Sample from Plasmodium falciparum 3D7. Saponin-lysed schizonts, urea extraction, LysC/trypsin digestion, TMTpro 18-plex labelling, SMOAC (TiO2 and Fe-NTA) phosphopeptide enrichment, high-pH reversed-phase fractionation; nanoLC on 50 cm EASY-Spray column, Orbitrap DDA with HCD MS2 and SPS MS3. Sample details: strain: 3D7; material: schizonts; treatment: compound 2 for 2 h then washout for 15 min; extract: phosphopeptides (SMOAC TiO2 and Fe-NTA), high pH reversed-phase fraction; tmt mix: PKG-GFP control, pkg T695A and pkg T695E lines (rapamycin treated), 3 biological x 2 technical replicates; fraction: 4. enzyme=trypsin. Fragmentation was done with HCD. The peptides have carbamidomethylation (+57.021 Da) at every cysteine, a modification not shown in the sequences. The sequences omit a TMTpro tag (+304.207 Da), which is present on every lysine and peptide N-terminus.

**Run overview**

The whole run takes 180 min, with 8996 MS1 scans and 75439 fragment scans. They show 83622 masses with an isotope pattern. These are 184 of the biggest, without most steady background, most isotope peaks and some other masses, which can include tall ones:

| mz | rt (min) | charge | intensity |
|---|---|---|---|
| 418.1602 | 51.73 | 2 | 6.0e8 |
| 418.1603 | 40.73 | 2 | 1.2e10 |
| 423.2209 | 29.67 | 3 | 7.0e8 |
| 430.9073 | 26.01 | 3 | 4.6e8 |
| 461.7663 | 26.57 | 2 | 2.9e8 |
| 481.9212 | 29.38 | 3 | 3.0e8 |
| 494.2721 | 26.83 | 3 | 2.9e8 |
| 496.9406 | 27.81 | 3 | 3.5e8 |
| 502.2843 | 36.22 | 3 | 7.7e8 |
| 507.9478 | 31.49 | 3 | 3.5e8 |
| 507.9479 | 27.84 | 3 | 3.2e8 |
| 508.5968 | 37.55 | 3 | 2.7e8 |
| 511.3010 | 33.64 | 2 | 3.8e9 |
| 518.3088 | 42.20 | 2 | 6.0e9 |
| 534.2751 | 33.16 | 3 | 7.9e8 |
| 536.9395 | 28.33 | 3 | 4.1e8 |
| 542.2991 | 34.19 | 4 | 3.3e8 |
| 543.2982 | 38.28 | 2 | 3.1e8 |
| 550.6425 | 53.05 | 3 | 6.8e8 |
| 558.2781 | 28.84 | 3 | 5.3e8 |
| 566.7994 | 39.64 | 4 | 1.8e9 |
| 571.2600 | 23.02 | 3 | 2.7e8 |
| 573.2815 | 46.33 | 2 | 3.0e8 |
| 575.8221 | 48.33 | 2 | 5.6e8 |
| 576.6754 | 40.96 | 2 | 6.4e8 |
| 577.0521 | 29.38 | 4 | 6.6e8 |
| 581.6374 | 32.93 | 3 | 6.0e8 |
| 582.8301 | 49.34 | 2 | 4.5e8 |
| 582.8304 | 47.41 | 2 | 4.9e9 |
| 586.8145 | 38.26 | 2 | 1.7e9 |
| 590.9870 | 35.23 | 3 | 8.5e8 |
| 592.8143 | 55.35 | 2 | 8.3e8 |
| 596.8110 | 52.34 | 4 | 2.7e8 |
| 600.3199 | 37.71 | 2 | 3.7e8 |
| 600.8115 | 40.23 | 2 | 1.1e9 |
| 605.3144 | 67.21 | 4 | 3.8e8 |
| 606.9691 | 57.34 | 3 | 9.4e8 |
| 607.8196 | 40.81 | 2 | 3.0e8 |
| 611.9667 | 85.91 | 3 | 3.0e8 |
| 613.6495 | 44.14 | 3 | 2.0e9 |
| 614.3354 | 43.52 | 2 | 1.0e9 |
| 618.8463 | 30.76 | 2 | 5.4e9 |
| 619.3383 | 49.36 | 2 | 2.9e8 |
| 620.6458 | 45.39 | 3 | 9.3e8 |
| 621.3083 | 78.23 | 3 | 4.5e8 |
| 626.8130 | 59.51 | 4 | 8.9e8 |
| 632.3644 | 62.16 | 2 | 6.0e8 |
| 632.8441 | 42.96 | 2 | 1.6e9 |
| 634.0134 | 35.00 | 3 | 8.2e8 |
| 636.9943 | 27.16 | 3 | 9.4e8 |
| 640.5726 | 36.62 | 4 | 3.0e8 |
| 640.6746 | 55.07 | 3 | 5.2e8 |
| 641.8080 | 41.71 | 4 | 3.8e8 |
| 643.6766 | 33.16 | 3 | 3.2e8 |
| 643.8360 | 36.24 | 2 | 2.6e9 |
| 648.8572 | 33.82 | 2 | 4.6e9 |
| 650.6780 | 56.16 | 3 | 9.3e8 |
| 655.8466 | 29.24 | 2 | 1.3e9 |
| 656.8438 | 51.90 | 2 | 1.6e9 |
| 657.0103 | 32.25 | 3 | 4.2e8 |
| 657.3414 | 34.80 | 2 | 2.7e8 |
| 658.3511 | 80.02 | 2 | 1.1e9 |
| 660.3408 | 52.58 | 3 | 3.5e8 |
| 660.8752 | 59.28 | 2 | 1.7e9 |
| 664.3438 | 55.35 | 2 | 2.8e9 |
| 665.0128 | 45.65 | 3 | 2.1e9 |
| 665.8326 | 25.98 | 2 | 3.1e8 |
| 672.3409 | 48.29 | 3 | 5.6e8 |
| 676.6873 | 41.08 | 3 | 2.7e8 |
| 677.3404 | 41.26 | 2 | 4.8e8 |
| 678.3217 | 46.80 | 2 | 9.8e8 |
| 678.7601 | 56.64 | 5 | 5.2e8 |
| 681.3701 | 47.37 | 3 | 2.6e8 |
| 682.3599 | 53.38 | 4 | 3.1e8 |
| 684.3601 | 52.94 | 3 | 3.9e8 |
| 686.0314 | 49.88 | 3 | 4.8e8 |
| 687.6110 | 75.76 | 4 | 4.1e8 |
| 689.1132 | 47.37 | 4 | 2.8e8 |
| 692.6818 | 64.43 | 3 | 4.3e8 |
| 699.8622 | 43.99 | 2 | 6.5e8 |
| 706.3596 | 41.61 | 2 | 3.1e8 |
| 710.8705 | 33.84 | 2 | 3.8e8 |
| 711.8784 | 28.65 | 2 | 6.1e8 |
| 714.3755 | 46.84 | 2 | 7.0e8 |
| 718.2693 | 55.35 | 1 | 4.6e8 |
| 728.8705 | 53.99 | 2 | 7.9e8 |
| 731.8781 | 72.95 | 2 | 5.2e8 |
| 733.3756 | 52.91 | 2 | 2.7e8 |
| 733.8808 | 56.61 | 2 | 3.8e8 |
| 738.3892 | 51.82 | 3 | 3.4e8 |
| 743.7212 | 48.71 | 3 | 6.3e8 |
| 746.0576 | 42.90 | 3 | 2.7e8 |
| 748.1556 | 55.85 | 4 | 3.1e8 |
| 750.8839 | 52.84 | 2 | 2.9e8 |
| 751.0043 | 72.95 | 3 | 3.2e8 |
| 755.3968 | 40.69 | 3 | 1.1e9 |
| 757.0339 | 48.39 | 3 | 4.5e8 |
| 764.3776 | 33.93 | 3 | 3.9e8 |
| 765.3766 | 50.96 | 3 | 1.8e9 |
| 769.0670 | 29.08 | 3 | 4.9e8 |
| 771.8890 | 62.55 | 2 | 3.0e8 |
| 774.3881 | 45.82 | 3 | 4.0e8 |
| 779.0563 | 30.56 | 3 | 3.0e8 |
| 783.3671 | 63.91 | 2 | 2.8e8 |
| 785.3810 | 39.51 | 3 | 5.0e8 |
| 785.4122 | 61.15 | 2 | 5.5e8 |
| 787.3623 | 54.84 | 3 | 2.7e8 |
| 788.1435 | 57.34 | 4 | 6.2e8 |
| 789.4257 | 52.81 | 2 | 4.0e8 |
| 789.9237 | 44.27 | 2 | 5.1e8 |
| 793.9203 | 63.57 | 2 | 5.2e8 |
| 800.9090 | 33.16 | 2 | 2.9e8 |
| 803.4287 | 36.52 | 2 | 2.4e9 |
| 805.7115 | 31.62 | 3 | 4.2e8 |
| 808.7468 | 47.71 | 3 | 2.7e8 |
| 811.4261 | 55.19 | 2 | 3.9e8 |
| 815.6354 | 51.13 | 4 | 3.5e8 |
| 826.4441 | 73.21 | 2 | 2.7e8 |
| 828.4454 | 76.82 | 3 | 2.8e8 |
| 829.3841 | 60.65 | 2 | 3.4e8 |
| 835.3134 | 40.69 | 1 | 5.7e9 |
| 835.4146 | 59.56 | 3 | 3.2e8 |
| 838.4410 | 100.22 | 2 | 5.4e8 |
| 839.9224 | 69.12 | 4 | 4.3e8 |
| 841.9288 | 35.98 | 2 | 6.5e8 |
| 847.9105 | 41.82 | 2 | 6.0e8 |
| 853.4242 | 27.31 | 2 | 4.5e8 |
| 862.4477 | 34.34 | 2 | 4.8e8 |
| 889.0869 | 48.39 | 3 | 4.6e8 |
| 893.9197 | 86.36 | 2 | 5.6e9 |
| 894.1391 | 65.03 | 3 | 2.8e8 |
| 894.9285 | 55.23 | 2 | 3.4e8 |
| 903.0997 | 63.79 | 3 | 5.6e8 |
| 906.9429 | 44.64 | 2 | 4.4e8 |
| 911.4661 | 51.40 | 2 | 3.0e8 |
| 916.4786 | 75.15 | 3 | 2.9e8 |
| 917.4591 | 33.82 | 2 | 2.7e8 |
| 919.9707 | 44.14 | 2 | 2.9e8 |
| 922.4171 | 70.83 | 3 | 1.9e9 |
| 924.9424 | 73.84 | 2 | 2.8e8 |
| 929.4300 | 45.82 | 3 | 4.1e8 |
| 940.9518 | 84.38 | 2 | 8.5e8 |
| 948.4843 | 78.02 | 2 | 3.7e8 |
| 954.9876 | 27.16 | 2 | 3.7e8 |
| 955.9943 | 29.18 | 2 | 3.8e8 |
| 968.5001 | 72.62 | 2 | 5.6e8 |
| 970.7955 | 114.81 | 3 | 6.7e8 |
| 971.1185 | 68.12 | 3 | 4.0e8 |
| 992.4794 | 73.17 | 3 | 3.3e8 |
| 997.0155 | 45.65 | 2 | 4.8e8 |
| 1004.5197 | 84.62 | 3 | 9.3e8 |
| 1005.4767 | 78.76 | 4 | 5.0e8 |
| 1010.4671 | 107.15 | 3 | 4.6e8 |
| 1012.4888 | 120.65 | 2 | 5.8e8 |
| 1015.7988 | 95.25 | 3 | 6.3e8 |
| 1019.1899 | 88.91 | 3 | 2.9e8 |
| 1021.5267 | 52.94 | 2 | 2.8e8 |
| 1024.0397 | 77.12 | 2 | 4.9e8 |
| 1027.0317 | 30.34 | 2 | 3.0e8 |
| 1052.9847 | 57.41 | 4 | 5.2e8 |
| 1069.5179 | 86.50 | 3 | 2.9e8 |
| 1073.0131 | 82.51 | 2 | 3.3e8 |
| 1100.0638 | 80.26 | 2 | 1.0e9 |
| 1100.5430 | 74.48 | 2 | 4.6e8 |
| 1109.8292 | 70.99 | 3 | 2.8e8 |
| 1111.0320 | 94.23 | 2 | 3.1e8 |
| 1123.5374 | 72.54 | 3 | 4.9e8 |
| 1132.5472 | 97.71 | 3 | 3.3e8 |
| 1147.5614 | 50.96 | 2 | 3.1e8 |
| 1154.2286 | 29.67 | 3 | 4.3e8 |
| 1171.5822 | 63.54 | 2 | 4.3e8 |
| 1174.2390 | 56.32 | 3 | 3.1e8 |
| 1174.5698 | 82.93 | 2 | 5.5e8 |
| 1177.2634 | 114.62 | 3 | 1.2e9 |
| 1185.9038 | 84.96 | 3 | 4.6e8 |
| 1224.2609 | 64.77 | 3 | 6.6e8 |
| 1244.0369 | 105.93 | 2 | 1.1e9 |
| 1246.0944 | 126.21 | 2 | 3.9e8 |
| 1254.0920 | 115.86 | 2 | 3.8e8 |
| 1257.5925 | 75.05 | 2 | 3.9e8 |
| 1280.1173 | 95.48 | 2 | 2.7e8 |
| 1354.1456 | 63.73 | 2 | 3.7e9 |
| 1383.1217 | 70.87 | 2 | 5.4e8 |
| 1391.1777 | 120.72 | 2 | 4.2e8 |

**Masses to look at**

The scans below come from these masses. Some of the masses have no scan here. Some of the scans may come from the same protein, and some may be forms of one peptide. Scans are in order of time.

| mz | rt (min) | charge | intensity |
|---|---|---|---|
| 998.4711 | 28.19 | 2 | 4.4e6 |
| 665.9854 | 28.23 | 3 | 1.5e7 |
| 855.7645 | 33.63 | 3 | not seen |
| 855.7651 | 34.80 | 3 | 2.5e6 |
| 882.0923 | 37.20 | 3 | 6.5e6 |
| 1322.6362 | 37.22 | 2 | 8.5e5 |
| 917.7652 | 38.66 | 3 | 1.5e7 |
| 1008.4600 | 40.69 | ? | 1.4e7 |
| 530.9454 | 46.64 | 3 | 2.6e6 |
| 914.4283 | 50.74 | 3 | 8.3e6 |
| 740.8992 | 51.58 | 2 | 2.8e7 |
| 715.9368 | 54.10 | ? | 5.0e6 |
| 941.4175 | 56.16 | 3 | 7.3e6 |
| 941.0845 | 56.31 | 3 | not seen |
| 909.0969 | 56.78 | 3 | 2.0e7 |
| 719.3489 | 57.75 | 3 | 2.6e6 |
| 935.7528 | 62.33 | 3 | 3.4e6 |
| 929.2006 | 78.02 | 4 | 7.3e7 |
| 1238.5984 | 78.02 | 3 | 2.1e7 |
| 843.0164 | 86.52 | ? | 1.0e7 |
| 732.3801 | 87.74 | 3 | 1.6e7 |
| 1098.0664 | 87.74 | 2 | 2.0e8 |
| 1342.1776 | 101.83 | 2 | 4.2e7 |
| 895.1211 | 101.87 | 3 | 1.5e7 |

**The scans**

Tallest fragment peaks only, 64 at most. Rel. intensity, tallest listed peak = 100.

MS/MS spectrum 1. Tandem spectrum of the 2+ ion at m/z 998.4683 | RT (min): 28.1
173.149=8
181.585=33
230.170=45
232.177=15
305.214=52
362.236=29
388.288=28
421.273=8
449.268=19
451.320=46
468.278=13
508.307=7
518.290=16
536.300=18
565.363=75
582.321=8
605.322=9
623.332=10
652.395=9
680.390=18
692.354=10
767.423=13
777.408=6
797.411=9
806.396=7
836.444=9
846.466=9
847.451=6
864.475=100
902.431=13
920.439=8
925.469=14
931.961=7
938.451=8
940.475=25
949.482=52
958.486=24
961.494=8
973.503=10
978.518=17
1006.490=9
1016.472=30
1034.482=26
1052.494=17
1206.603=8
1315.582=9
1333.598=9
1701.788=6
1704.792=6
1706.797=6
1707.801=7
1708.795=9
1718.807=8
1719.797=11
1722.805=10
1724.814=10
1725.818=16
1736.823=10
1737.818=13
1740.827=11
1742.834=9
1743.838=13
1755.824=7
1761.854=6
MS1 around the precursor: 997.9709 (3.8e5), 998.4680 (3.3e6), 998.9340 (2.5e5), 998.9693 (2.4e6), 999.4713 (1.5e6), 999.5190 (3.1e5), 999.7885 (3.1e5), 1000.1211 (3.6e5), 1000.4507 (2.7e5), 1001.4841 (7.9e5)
ID: GSSSS(+79.97)NNNPSDNK 0.95
From: Uncharacterized protein (PF3D7_1121100, Q8IIF6)
Interpreted peaks:
y1 451.320
y2 565.363
y3 680.390
y4 767.423
y5 864.475
y6 978.518
y8 1206.603
b1 362.236
b2 449.268
b3 536.300
b4 623.332
y5-H2O 846.466
y5-NH3 847.451
y6-NH3 961.494
b3-H2O 518.290
b4-H2O 605.322
b5-H3PO4 692.354
b6-H3PO4 806.396
b7-H3PO4 920.439
b8-H3PO4 1034.482
b11-H3PO4 1333.598
a2 421.273
a3 508.307
prec-H3PO4++ 949.482
cleaved tag 305.214

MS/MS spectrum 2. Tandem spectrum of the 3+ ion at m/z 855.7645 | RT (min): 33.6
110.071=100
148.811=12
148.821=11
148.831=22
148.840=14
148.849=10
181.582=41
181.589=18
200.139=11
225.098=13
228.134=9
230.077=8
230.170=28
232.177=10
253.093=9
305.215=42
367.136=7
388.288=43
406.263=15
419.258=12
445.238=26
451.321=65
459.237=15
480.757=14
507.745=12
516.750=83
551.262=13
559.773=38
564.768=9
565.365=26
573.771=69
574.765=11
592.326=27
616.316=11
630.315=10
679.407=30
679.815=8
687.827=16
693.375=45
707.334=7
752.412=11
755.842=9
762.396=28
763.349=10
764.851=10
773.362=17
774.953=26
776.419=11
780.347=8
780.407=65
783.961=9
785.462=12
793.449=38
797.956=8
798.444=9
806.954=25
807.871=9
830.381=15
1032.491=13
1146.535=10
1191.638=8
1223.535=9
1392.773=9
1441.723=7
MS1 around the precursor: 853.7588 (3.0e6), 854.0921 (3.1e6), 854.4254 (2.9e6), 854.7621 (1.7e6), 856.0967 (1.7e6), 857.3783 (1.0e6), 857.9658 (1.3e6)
ID: TGETSHDNIN(+0.98)GNNINNNK 0.99
From: mRNA-decapping enzyme subunit 1, putative (PF3D7_1032100, Q8IJ85)
Interpreted peaks:
y1 451.321
y2 565.365
y3 679.407
y4 793.449
y8 1191.638
b1 406.263
b3 592.326
b4 693.375
b5 780.407
b6++ 459.237
b7 1032.491
b7++ 516.750
b8 1146.535
b8++ 573.771
b9++ 630.315
b10++ 687.827
b12++ 773.362
b13++ 830.381
y4-NH3 776.419
b5-H2O 762.396
b7-H2O++ 507.745
b8-H2O++ 564.768
b11-H2O++ 707.334
b12-NH3++ 764.851
a5 752.412
int NI-CO 200.139
int SH 225.098
int NI 228.134
int DN 230.077
int HD 253.093
int HDN 367.136
H immonium 110.071
cleaved tag 305.215

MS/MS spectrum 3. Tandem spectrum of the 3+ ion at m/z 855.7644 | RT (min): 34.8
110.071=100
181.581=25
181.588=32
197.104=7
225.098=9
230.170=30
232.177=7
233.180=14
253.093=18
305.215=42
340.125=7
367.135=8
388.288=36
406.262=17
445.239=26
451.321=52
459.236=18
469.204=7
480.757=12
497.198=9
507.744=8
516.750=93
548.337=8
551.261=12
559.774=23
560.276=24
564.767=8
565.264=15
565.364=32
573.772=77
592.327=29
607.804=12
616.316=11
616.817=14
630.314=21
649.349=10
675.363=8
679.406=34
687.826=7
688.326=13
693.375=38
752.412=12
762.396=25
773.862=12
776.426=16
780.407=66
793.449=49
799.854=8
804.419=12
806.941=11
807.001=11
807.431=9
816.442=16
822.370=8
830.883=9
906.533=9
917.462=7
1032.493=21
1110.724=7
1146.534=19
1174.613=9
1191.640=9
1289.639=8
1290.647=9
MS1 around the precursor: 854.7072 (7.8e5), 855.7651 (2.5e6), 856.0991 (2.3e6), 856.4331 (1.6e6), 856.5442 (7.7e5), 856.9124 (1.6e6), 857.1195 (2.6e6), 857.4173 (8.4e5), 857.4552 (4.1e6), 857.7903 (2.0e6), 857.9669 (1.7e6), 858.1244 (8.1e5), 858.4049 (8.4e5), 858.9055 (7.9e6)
The same precursor as scan 2. Recurring here: that scan's b8++, b9++, b10++, y1, y2, y3, y4 and y8.
ID: TGETSHDNIN(+0.98)GNNINNNK 0.98
From: mRNA-decapping enzyme subunit 1, putative (PF3D7_1032100, Q8IJ85)
Interpreted peaks:
y1 451.321
y2 565.364
y3 679.406
y4 793.449
y5 906.533
y8 1191.640
b1 406.262
b3 592.327
b4 693.375
b5 780.407
b6 917.462
b6++ 459.236
b7 1032.493
b7++ 516.750
b8 1146.534
b8++ 573.772
b9++ 630.314
b10++ 687.826
y2-NH3 548.337
y4-NH3 776.426
y8-NH3 1174.613
y9-NH3 1289.639
b4-H2O 675.363
b5-H2O 762.396
b7-H2O++ 507.744
b8-H2O++ 564.767
b8-NH3++ 565.264
a5 752.412
int SH-CO 197.104
int SH 225.098
int HD 253.093
int SHD 340.125
int HDN 367.135
H immonium 110.071
cleaved tag 305.215
y9-NH3 isotope 1290.647

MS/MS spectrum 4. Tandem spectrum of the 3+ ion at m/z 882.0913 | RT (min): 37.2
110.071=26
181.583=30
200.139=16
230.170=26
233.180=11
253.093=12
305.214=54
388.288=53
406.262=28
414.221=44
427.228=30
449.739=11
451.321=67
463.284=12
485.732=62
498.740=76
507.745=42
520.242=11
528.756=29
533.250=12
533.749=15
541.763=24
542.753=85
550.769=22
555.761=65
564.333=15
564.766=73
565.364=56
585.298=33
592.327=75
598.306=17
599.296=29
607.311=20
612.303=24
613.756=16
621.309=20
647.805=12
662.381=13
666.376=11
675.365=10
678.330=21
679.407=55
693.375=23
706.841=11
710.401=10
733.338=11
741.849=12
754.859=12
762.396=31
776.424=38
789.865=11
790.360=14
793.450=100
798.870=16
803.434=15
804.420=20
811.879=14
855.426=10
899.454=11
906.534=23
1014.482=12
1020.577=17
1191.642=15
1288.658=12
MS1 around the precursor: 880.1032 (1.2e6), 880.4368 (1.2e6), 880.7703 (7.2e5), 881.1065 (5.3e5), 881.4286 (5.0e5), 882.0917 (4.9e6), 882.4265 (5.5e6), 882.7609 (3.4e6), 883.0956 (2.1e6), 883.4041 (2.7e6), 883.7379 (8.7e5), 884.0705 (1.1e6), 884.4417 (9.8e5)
Compared with scan 2, this peptide measures about 78.98 Da heavier. The peaks in common include that scan's b1, b3, b4, y1, y2, y3, y4 and y8.
ID: TGETS(+79.97)HDNINGNNINNNK 0.98
From: mRNA-decapping enzyme subunit 1, putative (PF3D7_1032100, Q8IJ85)
Interpreted peaks:
y1 451.321
y2 565.364
y3 679.407
y4 793.450
y5 906.534
y6 1020.577
y8 1191.642
b1 406.262
b2 463.284
b3 592.327
b4 693.375
b8++ 613.756
y3-NH3 662.381
y4-NH3 776.424
y9-NH3 1288.658
b4-H2O 675.365
b5-H3PO4 762.396
b6-H3PO4 899.454
b7-H3PO4 1014.482
b7-H3PO4++ 507.745
b8-H3PO4++ 564.766
b9-H3PO4++ 621.309
b10-H3PO4++ 678.330
b11-H3PO4++ 706.841
a3 564.333
int HD 253.093
H immonium 110.071
cleaved tag 305.214

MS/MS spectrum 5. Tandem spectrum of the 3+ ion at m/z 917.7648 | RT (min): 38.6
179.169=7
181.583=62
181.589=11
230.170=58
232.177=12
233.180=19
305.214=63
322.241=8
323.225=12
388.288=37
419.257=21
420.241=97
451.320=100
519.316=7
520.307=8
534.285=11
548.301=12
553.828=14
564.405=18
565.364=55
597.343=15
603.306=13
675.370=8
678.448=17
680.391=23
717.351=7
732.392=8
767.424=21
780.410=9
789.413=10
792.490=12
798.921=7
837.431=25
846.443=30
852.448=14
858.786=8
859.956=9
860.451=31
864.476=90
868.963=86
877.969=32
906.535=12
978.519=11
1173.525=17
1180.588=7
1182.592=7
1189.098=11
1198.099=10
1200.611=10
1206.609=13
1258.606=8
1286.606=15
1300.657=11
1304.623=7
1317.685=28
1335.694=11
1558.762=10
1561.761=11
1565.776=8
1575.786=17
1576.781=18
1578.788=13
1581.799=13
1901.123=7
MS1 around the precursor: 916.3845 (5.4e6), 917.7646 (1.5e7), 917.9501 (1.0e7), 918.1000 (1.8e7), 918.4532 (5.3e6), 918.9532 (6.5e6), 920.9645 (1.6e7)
ID: NEKGS(+79.97)SSS(+79.97)NNNPSDNK 0.50; NEKGS(+79.97)SS(+79.97)SNNNPSDNK 0.40
Positional isomers that this scan does not fully resolve.
From: Uncharacterized protein (PF3D7_1121100, Q8IIF6)
Interpreted peaks for the leading candidate:
y1 451.320
y2 565.364
y3 680.391
y4 767.424
y5 864.476
y6 978.519
y8 1206.609
b1 419.257
b2 548.301
b4++ 519.316
b5-H3PO4++ 553.828
b6-H3PO4++ 597.343
b9-H3PO4 1561.761
a2 520.307
cleaved tag 305.214

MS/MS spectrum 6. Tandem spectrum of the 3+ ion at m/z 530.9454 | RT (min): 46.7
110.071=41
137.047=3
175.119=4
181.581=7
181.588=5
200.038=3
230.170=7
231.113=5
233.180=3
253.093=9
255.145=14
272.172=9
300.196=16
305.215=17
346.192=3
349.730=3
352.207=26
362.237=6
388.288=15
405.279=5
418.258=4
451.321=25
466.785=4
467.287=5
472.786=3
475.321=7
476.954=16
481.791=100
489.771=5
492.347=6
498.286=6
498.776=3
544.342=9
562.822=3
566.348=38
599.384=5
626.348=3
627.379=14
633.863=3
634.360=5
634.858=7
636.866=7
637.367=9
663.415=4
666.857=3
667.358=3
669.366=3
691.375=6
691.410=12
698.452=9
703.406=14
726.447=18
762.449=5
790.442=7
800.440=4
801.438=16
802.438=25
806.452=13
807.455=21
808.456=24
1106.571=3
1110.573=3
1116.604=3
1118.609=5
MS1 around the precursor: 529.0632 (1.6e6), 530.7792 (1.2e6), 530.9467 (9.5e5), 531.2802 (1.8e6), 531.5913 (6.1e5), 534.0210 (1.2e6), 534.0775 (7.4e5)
ID: GLS(+79.97)M(+15.99)VHDK 0.99
From: mRNA-decapping enzyme subunit 1, putative (PF3D7_1032100, Q8IJ85)
Interpreted peaks:
y1 451.321
y2 566.348
y3 703.406
y3++ 352.207
b1 362.237
b2 475.321
b3-H3PO4 544.342
b4-H3PO4 691.375
b5-H3PO4 790.442
prec-H3PO4+++ 498.286
H immonium 110.071
cleaved tag 305.215

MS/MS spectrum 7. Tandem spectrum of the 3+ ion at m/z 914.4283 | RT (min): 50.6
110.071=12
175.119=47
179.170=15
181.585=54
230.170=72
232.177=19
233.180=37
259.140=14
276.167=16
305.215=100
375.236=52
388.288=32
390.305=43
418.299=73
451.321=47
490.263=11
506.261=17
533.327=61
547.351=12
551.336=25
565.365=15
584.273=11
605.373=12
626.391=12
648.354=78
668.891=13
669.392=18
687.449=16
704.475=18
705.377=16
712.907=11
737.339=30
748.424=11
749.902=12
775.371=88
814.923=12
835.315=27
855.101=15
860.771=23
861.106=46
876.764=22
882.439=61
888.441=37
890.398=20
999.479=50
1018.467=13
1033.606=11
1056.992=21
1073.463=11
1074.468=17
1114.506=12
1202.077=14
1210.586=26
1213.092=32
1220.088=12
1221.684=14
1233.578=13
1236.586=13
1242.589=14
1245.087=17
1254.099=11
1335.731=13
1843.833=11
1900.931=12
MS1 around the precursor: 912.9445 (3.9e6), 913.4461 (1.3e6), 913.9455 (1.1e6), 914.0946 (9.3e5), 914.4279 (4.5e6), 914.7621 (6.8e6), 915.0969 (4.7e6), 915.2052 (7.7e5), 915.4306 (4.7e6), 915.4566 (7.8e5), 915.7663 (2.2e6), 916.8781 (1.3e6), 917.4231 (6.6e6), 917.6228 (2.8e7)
ID: LKNENESM(+15.99)NS(+79.97)DGNNDVTR 0.80; LKNENES(+79.97)M(+15.99)NSDGNNDVTR 0.15
Positional isomers that this scan does not fully resolve.
From: mRNA-decapping enzyme subunit 1, putative (PF3D7_1032100, Q8IJ85)
Interpreted peaks for the leading candidate:
y1 175.119
y2 276.167
y3 375.236
y4 490.263
y7 775.371
y8 890.398
b1 418.299
b4++ 547.351
b6++ 668.891
y2-NH3 259.140
y10-H3PO4 1073.463
a1 390.305
cleaved tag 305.215
b6++ isotope 669.392

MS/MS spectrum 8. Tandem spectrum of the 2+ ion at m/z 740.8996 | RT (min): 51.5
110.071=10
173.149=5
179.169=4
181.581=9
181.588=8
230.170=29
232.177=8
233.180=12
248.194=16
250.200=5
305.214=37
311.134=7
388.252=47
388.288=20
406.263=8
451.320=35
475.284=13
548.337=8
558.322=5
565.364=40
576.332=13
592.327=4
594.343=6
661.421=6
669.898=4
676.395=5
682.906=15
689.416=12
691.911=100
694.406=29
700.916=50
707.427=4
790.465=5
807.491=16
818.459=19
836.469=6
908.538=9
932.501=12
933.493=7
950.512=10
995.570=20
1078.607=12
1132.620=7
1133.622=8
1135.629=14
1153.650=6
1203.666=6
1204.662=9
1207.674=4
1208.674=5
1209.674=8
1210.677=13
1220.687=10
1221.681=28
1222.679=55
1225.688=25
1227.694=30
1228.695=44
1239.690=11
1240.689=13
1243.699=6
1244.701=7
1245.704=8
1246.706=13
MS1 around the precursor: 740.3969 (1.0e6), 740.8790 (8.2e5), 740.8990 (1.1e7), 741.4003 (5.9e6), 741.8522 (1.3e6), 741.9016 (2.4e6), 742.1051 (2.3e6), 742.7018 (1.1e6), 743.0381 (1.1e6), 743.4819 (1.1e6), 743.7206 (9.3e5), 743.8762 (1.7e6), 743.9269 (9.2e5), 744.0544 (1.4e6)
ID: T(+79.97)STLENK 0.70; TS(+79.97)TLENK 0.30
Positional isomers that this scan does not fully resolve.
From: Uncharacterized protein (PF3D7_1121100, Q8IIF6)
Interpreted peaks for the leading candidate:
y1 451.320
y2 565.364
y3 694.406
y4 807.491
y5 908.538
y6 995.570
y2-NH3 548.337
y3-H2O 676.395
y4-NH3 790.465
b2-H3PO4 475.284
b3-H3PO4 576.332
b4-H3PO4 689.416
b5-H3PO4 818.459
b6-H3PO4 932.501
prec-H3PO4++ 691.911
cleaved tag 305.214

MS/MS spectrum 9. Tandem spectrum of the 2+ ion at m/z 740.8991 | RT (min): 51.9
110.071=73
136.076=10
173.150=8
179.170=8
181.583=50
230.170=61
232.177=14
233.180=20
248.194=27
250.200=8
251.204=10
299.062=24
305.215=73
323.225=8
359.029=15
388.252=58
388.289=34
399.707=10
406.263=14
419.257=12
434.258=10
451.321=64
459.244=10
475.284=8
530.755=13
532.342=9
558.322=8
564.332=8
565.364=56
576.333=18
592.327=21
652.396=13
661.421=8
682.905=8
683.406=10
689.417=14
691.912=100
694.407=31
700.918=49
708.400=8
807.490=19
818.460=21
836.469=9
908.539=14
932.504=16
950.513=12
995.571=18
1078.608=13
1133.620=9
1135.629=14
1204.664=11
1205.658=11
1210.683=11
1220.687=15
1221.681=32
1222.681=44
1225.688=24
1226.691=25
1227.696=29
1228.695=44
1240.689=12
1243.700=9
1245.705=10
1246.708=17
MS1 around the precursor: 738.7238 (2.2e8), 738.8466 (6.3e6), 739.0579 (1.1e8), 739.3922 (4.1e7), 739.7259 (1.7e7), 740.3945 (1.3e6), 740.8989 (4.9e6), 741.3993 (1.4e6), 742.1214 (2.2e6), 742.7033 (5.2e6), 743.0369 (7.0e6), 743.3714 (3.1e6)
ID: T(+79.97)STLENK 0.50; TS(+79.97)TLENK 0.45
Positional isomers that this scan does not fully resolve.
From: Uncharacterized protein (PF3D7_1121100, Q8IIF6)
Interpreted peaks for the leading candidate:
y1 451.321
y2 565.364
y3 694.407
y4 807.490
y5 908.539
y6 995.571
b2-H3PO4 475.284
b3-H3PO4 576.333
b4-H3PO4 689.417
b5-H3PO4 818.460
b6-H3PO4 932.504
prec-H3PO4++ 691.912
cleaved tag 305.215

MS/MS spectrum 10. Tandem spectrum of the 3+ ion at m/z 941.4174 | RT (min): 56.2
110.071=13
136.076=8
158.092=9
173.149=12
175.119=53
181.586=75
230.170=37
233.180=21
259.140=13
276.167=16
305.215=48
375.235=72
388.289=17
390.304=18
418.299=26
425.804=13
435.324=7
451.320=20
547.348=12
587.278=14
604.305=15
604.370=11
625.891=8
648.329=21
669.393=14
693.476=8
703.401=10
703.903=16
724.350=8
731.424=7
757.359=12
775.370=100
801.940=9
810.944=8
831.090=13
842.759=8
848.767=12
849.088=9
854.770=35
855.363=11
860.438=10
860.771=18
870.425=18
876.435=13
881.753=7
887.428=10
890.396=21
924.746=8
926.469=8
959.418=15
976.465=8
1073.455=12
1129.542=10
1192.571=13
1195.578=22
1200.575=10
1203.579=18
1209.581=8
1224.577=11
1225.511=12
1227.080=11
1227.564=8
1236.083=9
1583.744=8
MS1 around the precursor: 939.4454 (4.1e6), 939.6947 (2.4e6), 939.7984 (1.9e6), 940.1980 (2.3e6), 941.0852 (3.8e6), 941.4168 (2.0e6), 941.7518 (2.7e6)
ID: LKNENES(+79.97)M(+15.99)NS(+79.97)DGNNDVTR with an M+1 precursor 0.99
From: mRNA-decapping enzyme subunit 1, putative (PF3D7_1032100, Q8IJ85)
Interpreted peaks:
y1 175.119
y2 276.167
y3 375.235
y5 604.305
y7 775.370
y8 890.396
b1 418.299
b2++ 425.804
b4++ 547.348
b5++ 604.370
y1-NH3 158.092
y2-NH3 259.140
y5-NH3 587.278
y7-H2O 757.359
y9-H3PO4 959.418
y10-H3PO4 1073.455
b7-H3PO4++ 703.401
a1 390.304
cleaved tag 305.215
b7-H3PO4++ isotope 703.903

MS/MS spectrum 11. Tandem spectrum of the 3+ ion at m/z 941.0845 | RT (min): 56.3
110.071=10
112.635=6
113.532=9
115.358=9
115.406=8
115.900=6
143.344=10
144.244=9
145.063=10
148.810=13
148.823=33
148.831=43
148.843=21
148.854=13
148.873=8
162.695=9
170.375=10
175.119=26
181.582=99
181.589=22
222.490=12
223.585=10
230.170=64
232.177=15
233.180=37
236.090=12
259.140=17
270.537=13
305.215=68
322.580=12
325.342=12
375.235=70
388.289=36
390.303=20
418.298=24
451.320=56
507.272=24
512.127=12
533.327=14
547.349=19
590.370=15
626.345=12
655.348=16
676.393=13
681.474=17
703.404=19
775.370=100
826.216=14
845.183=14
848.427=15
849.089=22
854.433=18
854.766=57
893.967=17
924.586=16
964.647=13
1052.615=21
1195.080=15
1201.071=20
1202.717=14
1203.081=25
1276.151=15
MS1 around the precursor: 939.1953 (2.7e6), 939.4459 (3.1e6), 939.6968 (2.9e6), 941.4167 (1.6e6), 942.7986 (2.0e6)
ID: LKNENES(+79.97)M(+15.99)NS(+79.97)DGNNDVTR 0.90
From: mRNA-decapping enzyme subunit 1, putative (PF3D7_1032100, Q8IJ85)
Interpreted peaks:
y1 175.119
y3 375.235
y7 775.370
b1 418.298
b3 964.647
b4++ 547.349
y2-NH3 259.140
b7-H3PO4++ 703.404
a1 390.303
int KNE 676.393
cleaved tag 305.215

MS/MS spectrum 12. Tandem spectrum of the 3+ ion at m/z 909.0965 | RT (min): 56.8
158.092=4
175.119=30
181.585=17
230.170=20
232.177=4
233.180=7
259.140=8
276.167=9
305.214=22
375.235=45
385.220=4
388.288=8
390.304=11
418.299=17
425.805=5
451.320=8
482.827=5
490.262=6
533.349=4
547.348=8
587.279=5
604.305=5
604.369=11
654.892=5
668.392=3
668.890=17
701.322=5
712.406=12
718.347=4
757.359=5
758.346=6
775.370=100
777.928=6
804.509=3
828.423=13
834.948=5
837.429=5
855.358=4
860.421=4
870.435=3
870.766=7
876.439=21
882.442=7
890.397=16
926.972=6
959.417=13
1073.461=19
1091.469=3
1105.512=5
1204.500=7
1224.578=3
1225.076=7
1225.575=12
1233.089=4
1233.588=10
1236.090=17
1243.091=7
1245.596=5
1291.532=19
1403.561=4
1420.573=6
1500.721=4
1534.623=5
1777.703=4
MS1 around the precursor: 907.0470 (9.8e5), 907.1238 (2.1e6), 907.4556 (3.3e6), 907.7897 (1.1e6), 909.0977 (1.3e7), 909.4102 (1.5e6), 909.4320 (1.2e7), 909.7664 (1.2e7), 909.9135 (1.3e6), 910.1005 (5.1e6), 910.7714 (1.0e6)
Compared with scan 11, the neutral mass is about 95.96 Da lighter. Shared peaks include that scan's b1, b4++, y1, y3 and y7.
ID: LKNENESMNS(+79.97)DGNNDVTR 0.99
From: mRNA-decapping enzyme subunit 1, putative (PF3D7_1032100, Q8IJ85)
Interpreted peaks:
y1 175.119
y2 276.167
y3 375.235
y4 490.262
y5 604.305
y6 718.347
y7 775.370
y8 890.397
b1 418.299
b2++ 425.805
b3++ 482.827
b4++ 547.348
b5++ 604.369
b6++ 668.890
b7++ 712.406
b8++ 777.928
b9++ 834.948
y1-NH3 158.092
y2-NH3 259.140
y5-NH3 587.279
y6-NH3 701.322
y7-H2O 757.359
y7-NH3 758.346
y9-H3PO4 959.417
y10-H3PO4 1073.461
y11-H3PO4 1204.500
y12-H3PO4 1291.532
y13-H3PO4 1420.573
y14-H3PO4 1534.623
y16-H3PO4 1777.703
y17-H3PO4++ 1105.512
b11-H3PO4++ 926.972
a1 390.304
prec-H3PO4+++ 876.439
cleaved tag 305.214

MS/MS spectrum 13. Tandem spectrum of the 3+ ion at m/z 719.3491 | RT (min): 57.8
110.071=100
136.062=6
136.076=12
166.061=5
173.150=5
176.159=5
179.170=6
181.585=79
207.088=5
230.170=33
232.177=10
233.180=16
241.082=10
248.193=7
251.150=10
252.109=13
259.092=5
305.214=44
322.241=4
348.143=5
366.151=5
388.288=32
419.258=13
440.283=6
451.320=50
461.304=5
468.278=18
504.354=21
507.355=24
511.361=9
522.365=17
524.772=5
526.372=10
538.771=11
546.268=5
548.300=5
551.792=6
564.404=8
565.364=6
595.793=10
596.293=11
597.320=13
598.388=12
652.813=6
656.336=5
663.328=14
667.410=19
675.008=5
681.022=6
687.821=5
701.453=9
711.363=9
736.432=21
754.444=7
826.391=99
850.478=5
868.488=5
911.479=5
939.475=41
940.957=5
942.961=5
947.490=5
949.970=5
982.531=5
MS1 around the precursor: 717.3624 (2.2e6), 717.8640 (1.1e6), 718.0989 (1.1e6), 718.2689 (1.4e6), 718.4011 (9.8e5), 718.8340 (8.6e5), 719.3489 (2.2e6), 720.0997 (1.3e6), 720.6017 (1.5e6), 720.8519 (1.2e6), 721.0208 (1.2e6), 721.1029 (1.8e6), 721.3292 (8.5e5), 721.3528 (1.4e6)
ID: YENDLHNNSS(+79.97)FK 0.90; YENDLHNNS(+79.97)SFK 0.10
Positional isomers that this scan does not fully resolve.
From: mRNA-decapping enzyme subunit 1, putative (PF3D7_1032100, Q8IJ85)
Interpreted peaks for the leading candidate:
y1 451.320
y2 598.388
b1 468.278
b2 597.320
b3 711.363
b4 826.391
b5 939.475
b6++ 538.771
b7++ 595.793
b8++ 652.813
y3-H3PO4 667.410
y4-H3PO4 754.444
y5-H3PO4 868.488
y6-H3PO4 982.531
b9-NH3++ 687.821
a1 440.283
a5 911.479
int LH 251.150
int HN 252.109
int HNN 366.151
H immonium 110.071
Y immonium 136.076
cleaved tag 305.214
b7++ isotope 596.293

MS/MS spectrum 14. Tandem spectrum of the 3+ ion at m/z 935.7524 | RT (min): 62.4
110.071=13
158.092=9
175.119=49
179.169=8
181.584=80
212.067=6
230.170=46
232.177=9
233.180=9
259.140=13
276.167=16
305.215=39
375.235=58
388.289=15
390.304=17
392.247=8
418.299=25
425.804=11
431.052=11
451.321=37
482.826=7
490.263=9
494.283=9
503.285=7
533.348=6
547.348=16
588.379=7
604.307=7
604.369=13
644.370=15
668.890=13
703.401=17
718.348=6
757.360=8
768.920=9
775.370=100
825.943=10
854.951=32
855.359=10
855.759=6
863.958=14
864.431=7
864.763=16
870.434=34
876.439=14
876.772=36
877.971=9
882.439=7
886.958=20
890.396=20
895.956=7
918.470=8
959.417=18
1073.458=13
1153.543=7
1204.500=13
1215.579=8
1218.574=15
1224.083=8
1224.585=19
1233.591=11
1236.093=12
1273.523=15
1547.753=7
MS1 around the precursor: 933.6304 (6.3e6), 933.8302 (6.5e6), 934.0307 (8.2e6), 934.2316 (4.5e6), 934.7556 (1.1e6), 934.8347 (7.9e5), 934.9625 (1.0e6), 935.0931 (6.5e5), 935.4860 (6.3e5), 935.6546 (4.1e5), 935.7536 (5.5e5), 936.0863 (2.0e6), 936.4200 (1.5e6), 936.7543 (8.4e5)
Compared with scan 12, this peptide measures about 79.97 Da heavier. Shared peaks include that scan's y1, y2, y3, y4, y5, y6, y7 and y8.
ID: LKNENES(+79.97)MNS(+79.97)DGNNDVTR 0.99
From: mRNA-decapping enzyme subunit 1, putative (PF3D7_1032100, Q8IJ85)
Interpreted peaks:
y1 175.119
y2 276.167
y3 375.235
y4 490.263
y5 604.307
y6 718.348
y7 775.370
y8 890.396
b1 418.299
b2++ 425.804
b3++ 482.826
b4++ 547.348
b5++ 604.369
b6++ 668.890
y1-NH3 158.092
y2-NH3 259.140
y7-H2O 757.360
y9-H3PO4 959.417
y10-H3PO4 1073.458
y11-H3PO4 1204.500
b7-H3PO4++ 703.401
b8-H3PO4++ 768.920
b9-H3PO4++ 825.943
a1 390.304
cleaved tag 305.215

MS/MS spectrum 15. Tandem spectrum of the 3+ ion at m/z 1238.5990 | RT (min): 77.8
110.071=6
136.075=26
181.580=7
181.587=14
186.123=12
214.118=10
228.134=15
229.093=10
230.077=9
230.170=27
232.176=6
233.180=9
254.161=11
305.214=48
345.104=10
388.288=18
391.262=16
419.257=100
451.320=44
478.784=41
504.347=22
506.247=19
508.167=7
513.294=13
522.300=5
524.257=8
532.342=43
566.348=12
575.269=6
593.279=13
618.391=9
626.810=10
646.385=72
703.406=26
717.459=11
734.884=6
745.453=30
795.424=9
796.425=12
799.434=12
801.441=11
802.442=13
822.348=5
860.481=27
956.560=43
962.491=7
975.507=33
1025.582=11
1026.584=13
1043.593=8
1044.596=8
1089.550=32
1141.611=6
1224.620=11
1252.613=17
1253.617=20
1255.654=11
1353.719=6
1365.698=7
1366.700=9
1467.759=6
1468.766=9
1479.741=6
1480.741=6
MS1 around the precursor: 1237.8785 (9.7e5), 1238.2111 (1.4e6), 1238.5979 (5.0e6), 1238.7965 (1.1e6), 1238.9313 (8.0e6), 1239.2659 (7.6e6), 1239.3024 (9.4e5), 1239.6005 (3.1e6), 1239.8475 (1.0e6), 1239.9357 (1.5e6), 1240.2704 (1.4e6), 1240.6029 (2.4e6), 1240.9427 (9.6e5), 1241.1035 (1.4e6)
ID: NINVDDNYINVDNNNINVNDS(+79.97)PRHDK 0.99
From: Uncharacterized protein (PF3D7_1121100, Q8IIF6)
Interpreted peaks:
y1 451.320
y2 566.348
y3 703.406
y5 956.560
y5++ 478.784
b1 419.257
b2 532.342
b3 646.385
b4 745.453
b5 860.481
b6 975.507
b7 1089.550
b8 1252.613
b9 1365.698
b10 1479.741
y6-H3PO4 1025.582
y6-H3PO4++ 513.294
y9-H3PO4 1353.719
y10-H3PO4 1467.759
a1 391.262
a2 504.347
a3 618.391
a4 717.459
a8 1224.620
int NV-CO 186.123
int NV 214.118
int IN 228.134
int NN 229.093
int DN 230.077
int PR 254.161
int DDN 345.104
int PRHD 506.247
int DDNY 508.167
H immonium 110.071
Y immonium 136.075
cleaved tag 305.214
y6-H3PO4 isotope 1026.584
b8 isotope 1253.617
b9 isotope 1366.700
y10-H3PO4 isotope 1468.766
b10 isotope 1480.741

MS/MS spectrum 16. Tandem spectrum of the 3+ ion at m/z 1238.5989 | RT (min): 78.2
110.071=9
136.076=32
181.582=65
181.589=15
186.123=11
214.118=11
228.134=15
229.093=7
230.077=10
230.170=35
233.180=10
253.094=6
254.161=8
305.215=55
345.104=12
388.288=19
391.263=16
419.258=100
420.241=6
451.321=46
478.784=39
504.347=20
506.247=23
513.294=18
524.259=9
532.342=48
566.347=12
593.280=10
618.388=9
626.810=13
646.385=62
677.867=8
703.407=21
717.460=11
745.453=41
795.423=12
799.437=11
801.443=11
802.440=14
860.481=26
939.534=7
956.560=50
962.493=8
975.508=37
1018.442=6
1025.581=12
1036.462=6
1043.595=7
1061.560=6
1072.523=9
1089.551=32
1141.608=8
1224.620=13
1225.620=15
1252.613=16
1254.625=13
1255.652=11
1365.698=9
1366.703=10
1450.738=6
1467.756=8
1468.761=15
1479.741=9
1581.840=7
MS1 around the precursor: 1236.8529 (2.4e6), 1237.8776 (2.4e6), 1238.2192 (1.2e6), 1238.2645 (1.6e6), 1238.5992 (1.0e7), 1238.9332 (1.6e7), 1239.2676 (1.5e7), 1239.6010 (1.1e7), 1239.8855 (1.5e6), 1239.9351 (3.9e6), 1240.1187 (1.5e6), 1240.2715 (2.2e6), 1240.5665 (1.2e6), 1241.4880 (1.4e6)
The same precursor as scan 15 and at about the same time. The peaks in common include scan 15's b8, b9, b10, y1, y2, y3, y5 and y5++.
ID: NINVDDNYINVDNNNINVNDS(+79.97)PRHDK 0.99
From: Uncharacterized protein (PF3D7_1121100, Q8IIF6)
Interpreted peaks:
y1 451.321
y2 566.347
y3 703.407
y5 956.560
y5++ 478.784
b1 419.258
b2 532.342
b3 646.385
b4 745.453
b5 860.481
b6 975.508
b7 1089.551
b8 1252.613
b9 1365.698
b10 1479.741
y5-NH3 939.534
y6-H3PO4 1025.581
y6-H3PO4++ 513.294
y10-H3PO4 1467.756
b7-NH3 1072.523
a1 391.263
a2 504.347
a3 618.388
a4 717.460
a7 1061.560
a8 1224.620
int NV-CO 186.123
int NV 214.118
int IN 228.134
int NN 229.093
int DN 230.077
int HD 253.094
int PR 254.161
int DDN 345.104
int PRHD 506.247
H immonium 110.071
Y immonium 136.076
cleaved tag 305.215
a8 isotope 1225.620
b9 isotope 1366.703
y10-H3PO4 isotope 1468.761

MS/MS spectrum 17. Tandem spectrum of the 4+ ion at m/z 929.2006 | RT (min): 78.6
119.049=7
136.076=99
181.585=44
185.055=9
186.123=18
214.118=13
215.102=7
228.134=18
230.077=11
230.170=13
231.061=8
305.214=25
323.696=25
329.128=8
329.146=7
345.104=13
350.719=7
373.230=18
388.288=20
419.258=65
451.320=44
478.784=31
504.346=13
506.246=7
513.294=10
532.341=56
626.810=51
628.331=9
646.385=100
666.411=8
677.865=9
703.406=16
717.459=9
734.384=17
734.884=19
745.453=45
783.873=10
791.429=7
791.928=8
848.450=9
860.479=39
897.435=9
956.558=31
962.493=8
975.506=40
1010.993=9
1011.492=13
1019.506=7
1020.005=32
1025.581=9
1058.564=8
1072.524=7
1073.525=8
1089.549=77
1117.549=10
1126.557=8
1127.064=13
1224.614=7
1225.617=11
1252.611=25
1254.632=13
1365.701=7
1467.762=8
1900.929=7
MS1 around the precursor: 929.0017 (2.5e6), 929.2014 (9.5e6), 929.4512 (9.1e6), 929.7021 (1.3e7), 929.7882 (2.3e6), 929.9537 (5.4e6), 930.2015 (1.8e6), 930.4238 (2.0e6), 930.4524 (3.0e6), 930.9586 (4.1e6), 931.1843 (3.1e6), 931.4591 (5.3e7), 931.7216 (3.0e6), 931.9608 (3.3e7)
Same neutral mass as scan 16, in a different charge state and at about the same time. Recurring here: scan 16's b6, b7, b8, b9, y1, y3, y5 and y5++.
ID: NINVDDNYINVDNNNINVNDS(+79.97)PRHDK 0.99
From: Uncharacterized protein (PF3D7_1121100, Q8IIF6)
Interpreted peaks:
y1 451.320
y3 703.406
y5 956.558
y5++ 478.784
b1 419.258
b2 532.341
b3 646.385
b4 745.453
b5 860.479
b6 975.506
b7 1089.549
b8 1252.611
b9 1365.701
y6-H3PO4 1025.581
y6-H3PO4++ 513.294
y10-H3PO4 1467.762
y10-H3PO4++ 734.384
y15-H3PO4++ 1019.506
b7-NH3 1072.524
a2 504.346
a4 717.459
a8 1224.614
int NV-CO 186.123
int NV 214.118
int VD 215.102
int IN 228.134
int DN 230.077
int DD 231.061
int NVD 329.146
int DDN 345.104
int PRHD 506.246
Y immonium 136.076
cleaved tag 305.214
y10-H3PO4++ isotope 734.884
b7-NH3 isotope 1073.525

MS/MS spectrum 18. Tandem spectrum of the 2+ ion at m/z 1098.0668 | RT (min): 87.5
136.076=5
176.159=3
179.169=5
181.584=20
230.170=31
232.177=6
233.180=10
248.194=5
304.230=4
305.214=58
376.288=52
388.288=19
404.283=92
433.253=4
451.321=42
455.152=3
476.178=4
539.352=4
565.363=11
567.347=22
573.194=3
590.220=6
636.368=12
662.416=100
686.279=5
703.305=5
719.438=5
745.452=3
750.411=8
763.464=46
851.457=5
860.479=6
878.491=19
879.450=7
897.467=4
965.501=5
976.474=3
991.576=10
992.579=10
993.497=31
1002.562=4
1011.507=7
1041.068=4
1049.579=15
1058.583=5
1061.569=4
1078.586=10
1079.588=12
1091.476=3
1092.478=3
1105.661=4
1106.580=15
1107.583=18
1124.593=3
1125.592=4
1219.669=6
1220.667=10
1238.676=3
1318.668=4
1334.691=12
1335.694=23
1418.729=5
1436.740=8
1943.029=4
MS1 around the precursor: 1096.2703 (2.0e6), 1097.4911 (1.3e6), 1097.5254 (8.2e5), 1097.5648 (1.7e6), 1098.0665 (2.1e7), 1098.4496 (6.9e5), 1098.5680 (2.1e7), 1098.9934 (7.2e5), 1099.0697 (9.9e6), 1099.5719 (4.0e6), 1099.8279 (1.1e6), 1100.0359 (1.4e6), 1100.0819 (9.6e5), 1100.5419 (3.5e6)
ID: VYS(+79.97)NENIIDTPNK 0.99
From: Uncharacterized protein (PF3D7_1121100, Q8IIF6)
Interpreted peaks:
y1 451.321
y2 565.363
y3 662.416
y4 763.464
y5 878.491
y6 991.576
b1 404.283
b2 567.347
b6 1091.476
y4-H2O 745.452
y5-H2O 860.479
b3-H3PO4 636.368
b4-H3PO4 750.411
b5-H3PO4 879.450
b6-H3PO4 993.497
b7-H3PO4 1106.580
b8-H3PO4 1219.669
b9-H3PO4 1334.691
a1 376.288
a2 539.352
Y immonium 136.076
cleaved tag 305.214
y6 isotope 992.579
b6 isotope 1092.478
b7-H3PO4 isotope 1107.583

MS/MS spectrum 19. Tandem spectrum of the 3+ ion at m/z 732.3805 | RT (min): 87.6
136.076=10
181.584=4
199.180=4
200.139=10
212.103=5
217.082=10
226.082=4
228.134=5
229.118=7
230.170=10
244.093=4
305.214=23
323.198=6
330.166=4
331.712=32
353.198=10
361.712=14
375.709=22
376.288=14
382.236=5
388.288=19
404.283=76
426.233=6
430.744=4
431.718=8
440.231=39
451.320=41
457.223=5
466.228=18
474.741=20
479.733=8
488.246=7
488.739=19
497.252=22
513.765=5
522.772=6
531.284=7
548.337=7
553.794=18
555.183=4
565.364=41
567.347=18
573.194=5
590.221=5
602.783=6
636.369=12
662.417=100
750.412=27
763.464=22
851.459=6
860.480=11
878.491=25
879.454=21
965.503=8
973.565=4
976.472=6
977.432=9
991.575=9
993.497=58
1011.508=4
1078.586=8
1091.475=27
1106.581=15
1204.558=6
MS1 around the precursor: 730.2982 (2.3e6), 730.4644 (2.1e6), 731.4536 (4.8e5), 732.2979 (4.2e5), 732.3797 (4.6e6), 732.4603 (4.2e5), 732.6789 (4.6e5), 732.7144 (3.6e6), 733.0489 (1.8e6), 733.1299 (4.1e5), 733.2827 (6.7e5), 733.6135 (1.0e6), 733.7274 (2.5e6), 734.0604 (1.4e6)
The same neutral mass as scan 18, at another charge and at about the same time. The peaks in common include scan 18's b2, b6, y1, y2, y3, y4, y5 and y6.
ID: VYS(+79.97)NENIIDTPNK 0.99
From: Uncharacterized protein (PF3D7_1121100, Q8IIF6)
Interpreted peaks:
y1 451.320
y2 565.364
y3 662.417
y3++ 331.712
y4 763.464
y4++ 382.236
y5 878.491
y6 991.575
b1 404.283
b2 567.347
b5 977.432
b6 1091.475
b7 1204.558
y2-NH3 548.337
y3-NH3++ 323.198
y5-H2O 860.480
y5-H2O++ 430.744
y6-H2O 973.565
b3-H3PO4 636.369
b4-H3PO4 750.412
b5-H3PO4 879.454
b6-H3PO4 993.497
b7-H3PO4 1106.581
a1 376.288
int NI-CO 200.139
int PN 212.103
int DT 217.082
int NE-H2O 226.082
int NI 228.134
int ID 229.118
int NE 244.093
int IDT 330.166
Y immonium 136.076
cleaved tag 305.214

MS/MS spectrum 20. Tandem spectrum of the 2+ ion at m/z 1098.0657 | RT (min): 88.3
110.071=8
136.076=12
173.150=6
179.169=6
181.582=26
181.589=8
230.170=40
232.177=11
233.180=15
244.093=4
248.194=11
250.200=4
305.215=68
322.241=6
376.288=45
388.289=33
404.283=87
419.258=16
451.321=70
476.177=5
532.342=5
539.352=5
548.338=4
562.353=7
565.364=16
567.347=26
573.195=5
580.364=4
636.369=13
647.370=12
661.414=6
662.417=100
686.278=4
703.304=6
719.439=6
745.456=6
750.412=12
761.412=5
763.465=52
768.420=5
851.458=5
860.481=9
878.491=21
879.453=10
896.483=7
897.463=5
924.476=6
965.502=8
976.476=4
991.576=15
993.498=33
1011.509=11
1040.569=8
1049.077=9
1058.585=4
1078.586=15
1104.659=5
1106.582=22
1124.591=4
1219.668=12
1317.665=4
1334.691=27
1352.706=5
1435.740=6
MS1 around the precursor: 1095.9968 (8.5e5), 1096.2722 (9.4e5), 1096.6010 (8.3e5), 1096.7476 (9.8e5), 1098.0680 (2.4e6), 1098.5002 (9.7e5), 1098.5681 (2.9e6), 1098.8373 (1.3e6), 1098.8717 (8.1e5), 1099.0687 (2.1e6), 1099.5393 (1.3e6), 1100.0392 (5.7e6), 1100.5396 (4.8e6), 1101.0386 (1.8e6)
Same precursor as scan 18. Recurring here: scan 18's b1, b2, y1, y2, y3, y4, y5 and y6.
ID: VYS(+79.97)NENIIDTPNK 0.99
From: Uncharacterized protein (PF3D7_1121100, Q8IIF6)
Interpreted peaks:
y1 451.321
y2 565.364
y3 662.417
y4 763.465
y5 878.491
y6 991.576
y7 1104.659
b1 404.283
b2 567.347
y2-NH3 548.338
y4-H2O 745.456
y5-H2O 860.481
b3-H3PO4 636.369
b4-H3PO4 750.412
b5-H3PO4 879.453
b6-H3PO4 993.498
b7-H3PO4 1106.582
b8-H3PO4 1219.668
b9-H3PO4 1334.691
b10-H3PO4 1435.740
a1 376.288
a2 539.352
prec-H3PO4++ 1049.077
int NE 244.093
Y immonium 136.076
cleaved tag 305.215

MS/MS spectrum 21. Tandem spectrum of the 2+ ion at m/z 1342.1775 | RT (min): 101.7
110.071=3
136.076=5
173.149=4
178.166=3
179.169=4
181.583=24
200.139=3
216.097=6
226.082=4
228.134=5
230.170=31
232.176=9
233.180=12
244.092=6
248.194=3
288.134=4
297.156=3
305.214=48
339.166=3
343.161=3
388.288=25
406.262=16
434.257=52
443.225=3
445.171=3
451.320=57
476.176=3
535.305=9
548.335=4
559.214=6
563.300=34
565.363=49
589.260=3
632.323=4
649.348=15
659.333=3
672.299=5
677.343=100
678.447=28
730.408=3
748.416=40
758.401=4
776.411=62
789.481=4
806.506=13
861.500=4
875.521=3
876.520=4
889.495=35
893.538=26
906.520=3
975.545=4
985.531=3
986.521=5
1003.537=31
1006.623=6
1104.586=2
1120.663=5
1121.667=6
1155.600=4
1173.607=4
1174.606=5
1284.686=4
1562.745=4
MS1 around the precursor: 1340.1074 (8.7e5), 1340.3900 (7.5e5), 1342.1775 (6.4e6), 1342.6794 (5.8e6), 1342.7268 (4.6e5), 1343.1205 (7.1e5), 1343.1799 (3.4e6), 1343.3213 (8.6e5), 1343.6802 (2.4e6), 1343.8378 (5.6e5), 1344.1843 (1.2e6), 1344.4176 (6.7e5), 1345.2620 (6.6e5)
ID: EENVLNTS(+79.97)YENISQLNK 0.85; EENVLNTSY(+79.97)ENISQLNK 0.10
Positional isomers that this scan does not fully resolve.
From: Uncharacterized protein (PF3D7_1121100, Q8IIF6)
Interpreted peaks for the leading candidate:
y1 451.320
y2 565.363
y3 678.447
y4 806.506
y5 893.538
y6 1006.623
y7 1120.663
b1 434.257
b2 563.300
b3 677.343
b4 776.411
b5 889.495
b6 1003.537
b7 1104.586
y2-NH3 548.335
y4-NH3 789.481
y5-H2O 875.521
y5-NH3 876.520
y10-NH3 1562.745
b3-H2O 659.333
b4-H2O 758.401
b6-H2O 985.531
b8-H3PO4 1173.607
a1 406.262
a2 535.305
a3 649.348
a4 748.416
a5 861.500
a6 975.545
int LN-CO 200.139
int NT 216.097
int EN-H2O 226.082
int LN 228.134
int EN 244.092
int ENV 343.161
int NISQ 443.225
Y immonium 136.076
cleaved tag 305.214
y7 isotope 1121.667
b8-H3PO4 isotope 1174.606

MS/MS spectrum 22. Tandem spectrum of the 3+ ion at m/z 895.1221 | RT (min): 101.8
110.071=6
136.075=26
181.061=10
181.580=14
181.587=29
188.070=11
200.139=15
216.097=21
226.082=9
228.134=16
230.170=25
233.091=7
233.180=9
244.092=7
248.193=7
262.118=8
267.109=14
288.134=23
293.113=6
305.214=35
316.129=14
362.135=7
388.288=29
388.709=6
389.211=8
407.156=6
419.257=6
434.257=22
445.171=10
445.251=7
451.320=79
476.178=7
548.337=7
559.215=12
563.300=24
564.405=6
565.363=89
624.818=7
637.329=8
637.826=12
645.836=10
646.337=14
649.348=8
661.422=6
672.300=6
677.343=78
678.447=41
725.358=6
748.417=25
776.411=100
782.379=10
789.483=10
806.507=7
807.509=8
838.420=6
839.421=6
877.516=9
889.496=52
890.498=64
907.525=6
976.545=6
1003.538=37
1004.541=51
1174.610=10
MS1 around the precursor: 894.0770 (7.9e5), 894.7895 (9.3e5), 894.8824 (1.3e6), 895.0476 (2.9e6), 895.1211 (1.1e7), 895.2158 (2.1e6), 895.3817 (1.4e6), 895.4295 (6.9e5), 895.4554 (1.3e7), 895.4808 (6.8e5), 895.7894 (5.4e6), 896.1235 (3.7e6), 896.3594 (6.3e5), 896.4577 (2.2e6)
ID: EENVLNTS(+79.97)YENISQLNK 0.45; EENVLNTSYENIS(+79.97)QLNK 0.40; EENVLNT(+79.97)SYENISQLNK 0.10; EENVLNTSY(+79.97)ENISQLNK 0.05
Positional isomers that this scan does not fully resolve.
From: Uncharacterized protein (PF3D7_1121100, Q8IIF6)
Interpreted peaks for the leading candidate:
y1 451.320
y2 565.363
y3 678.447
y4 806.507
b1 434.257
b2 563.300
b3 677.343
b4 776.411
b5 889.496
b6 1003.538
y2-NH3 548.337
y3-NH3 661.422
y4-NH3 789.483
a3 649.348
a4 748.417
int LN-CO 200.139
int NT 216.097
int EN-H2O 226.082
int LN 228.134
int EN 244.092
int YE 293.113
int YEN 407.156
Y immonium 136.075
cleaved tag 305.214

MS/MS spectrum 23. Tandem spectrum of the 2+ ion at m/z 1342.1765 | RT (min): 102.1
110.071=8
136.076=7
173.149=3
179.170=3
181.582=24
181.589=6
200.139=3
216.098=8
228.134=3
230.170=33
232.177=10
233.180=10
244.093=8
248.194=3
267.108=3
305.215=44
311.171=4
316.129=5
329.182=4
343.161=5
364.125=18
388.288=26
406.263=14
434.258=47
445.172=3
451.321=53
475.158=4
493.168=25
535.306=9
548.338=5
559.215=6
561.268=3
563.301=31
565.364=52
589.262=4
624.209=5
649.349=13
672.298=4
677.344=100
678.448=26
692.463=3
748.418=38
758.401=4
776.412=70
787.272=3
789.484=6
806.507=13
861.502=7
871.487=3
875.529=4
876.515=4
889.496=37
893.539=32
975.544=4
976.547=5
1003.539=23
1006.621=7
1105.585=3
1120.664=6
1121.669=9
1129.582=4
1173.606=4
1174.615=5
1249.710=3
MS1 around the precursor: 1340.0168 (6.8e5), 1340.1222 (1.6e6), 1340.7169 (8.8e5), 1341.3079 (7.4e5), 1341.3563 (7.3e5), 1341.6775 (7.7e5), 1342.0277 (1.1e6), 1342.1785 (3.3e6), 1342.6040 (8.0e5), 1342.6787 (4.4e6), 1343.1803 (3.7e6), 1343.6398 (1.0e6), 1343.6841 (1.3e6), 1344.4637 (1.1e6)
ID: EENVLNT(+79.97)SYENISQLNK 0.50; EENVLNTS(+79.97)YENISQLNK 0.45
Positional isomers that this scan does not fully resolve.
From: Uncharacterized protein (PF3D7_1121100, Q8IIF6)
Interpreted peaks for the leading candidate:
y1 451.321
y2 565.364
y3 678.448
y4 806.507
y5 893.539
y6 1006.621
y7 1120.664
y8 1249.710
b1 434.258
b2 563.301
b3 677.344
b4 776.412
b5 889.496
b6 1003.539
y2-NH3 548.338
y4-NH3 789.484
y5-H2O 875.529
y5-NH3 876.515
b4-H2O 758.401
b5-H2O 871.487
b8-H3PO4 1173.606
a1 406.263
a2 535.306
a3 649.349
a4 748.418
a5 861.502
a6 975.544
int LN-CO 200.139
int SQ 216.098
int LN 228.134
int EN 244.093
int ISQ-H2O 311.171
int ISQ 329.182
int ENV 343.161
Y immonium 136.076
cleaved tag 305.215
b8-H3PO4 isotope 1174.615

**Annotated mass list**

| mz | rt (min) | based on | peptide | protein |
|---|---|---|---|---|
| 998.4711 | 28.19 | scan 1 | GSSSS(+79.97)NNNPSDNK | Uncharacterized protein (Q8IIF6) |
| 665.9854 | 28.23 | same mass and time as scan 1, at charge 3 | GSSSS(+79.97)NNNPSDNK | Uncharacterized protein (Q8IIF6) |
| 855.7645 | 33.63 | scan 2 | TGETSHDNIN(+0.98)GNNINNNK | mRNA-decapping enzyme subunit 1, putative (Q8IJ85) |
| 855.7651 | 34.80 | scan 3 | TGETSHDNIN(+0.98)GNNINNNK | mRNA-decapping enzyme subunit 1, putative (Q8IJ85) |
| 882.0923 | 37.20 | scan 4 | TGETS(+79.97)HDNINGNNINNNK | mRNA-decapping enzyme subunit 1, putative (Q8IJ85) |
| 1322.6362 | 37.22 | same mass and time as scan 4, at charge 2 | TGETS(+79.97)HDNINGNNINNNK | mRNA-decapping enzyme subunit 1, putative (Q8IJ85) |
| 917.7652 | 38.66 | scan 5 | NEKGS(+79.97)SSS(+79.97)NNNPSDNK (site uncertain) | Uncharacterized protein (Q8IIF6) |
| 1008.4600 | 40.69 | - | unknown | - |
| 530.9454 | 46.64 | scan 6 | GLS(+79.97)M(+15.99)VHDK | mRNA-decapping enzyme subunit 1, putative (Q8IJ85) |
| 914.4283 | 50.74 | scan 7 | LKNENESM(+15.99)NS(+79.97)DGNNDVTR (site uncertain) | mRNA-decapping enzyme subunit 1, putative (Q8IJ85) |
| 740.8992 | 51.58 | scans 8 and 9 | T(+79.97)STLENK (site uncertain) | Uncharacterized protein (Q8IIF6) |
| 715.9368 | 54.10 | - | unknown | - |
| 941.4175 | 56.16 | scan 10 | LKNENES(+79.97)M(+15.99)NS(+79.97)DGNNDVTR with an M+1 precursor | mRNA-decapping enzyme subunit 1, putative (Q8IJ85) |
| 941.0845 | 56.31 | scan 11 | LKNENES(+79.97)M(+15.99)NS(+79.97)DGNNDVTR | mRNA-decapping enzyme subunit 1, putative (Q8IJ85) |
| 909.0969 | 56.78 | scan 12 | LKNENESMNS(+79.97)DGNNDVTR | mRNA-decapping enzyme subunit 1, putative (Q8IJ85) |
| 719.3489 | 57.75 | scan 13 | YENDLHNNSS(+79.97)FK (site uncertain) | mRNA-decapping enzyme subunit 1, putative (Q8IJ85) |
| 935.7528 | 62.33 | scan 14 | LKNENES(+79.97)MNS(+79.97)DGNNDVTR | mRNA-decapping enzyme subunit 1, putative (Q8IJ85) |
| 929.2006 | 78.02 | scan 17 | NINVDDNYINVDNNNINVNDS(+79.97)PRHDK | Uncharacterized protein (Q8IIF6) |
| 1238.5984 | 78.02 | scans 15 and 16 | NINVDDNYINVDNNNINVNDS(+79.97)PRHDK | Uncharacterized protein (Q8IIF6) |
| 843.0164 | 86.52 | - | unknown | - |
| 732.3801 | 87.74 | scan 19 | VYS(+79.97)NENIIDTPNK | Uncharacterized protein (Q8IIF6) |
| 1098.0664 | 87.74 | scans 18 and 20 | VYS(+79.97)NENIIDTPNK | Uncharacterized protein (Q8IIF6) |
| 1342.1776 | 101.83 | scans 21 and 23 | EENVLNTS(+79.97)YENISQLNK (site uncertain) | Uncharacterized protein (Q8IIF6) |
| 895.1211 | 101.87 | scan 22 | EENVLNTS(+79.97)YENISQLNK (site uncertain) | Uncharacterized protein (Q8IIF6) |

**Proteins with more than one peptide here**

- Scans 1, 5, 8, 9, 15, 16, 17, 18, 19, 20, 21, 22 and 23: 6 peptides of Uncharacterized protein (PF3D7_1121100, Q8IIF6). These scans cover residues 118-133, 177-183, 191-207, 231-243 and 525-550 of its 1544 residues.
- Scans 2, 3, 4, 6, 7, 10, 11, 12, 13 and 14: 4 peptides of mRNA-decapping enzyme subunit 1, putative (PF3D7_1032100, Q8IJ85). These scans cover residues 48-65, 149-166, 763-770 and 954-965 of its 1190 residues.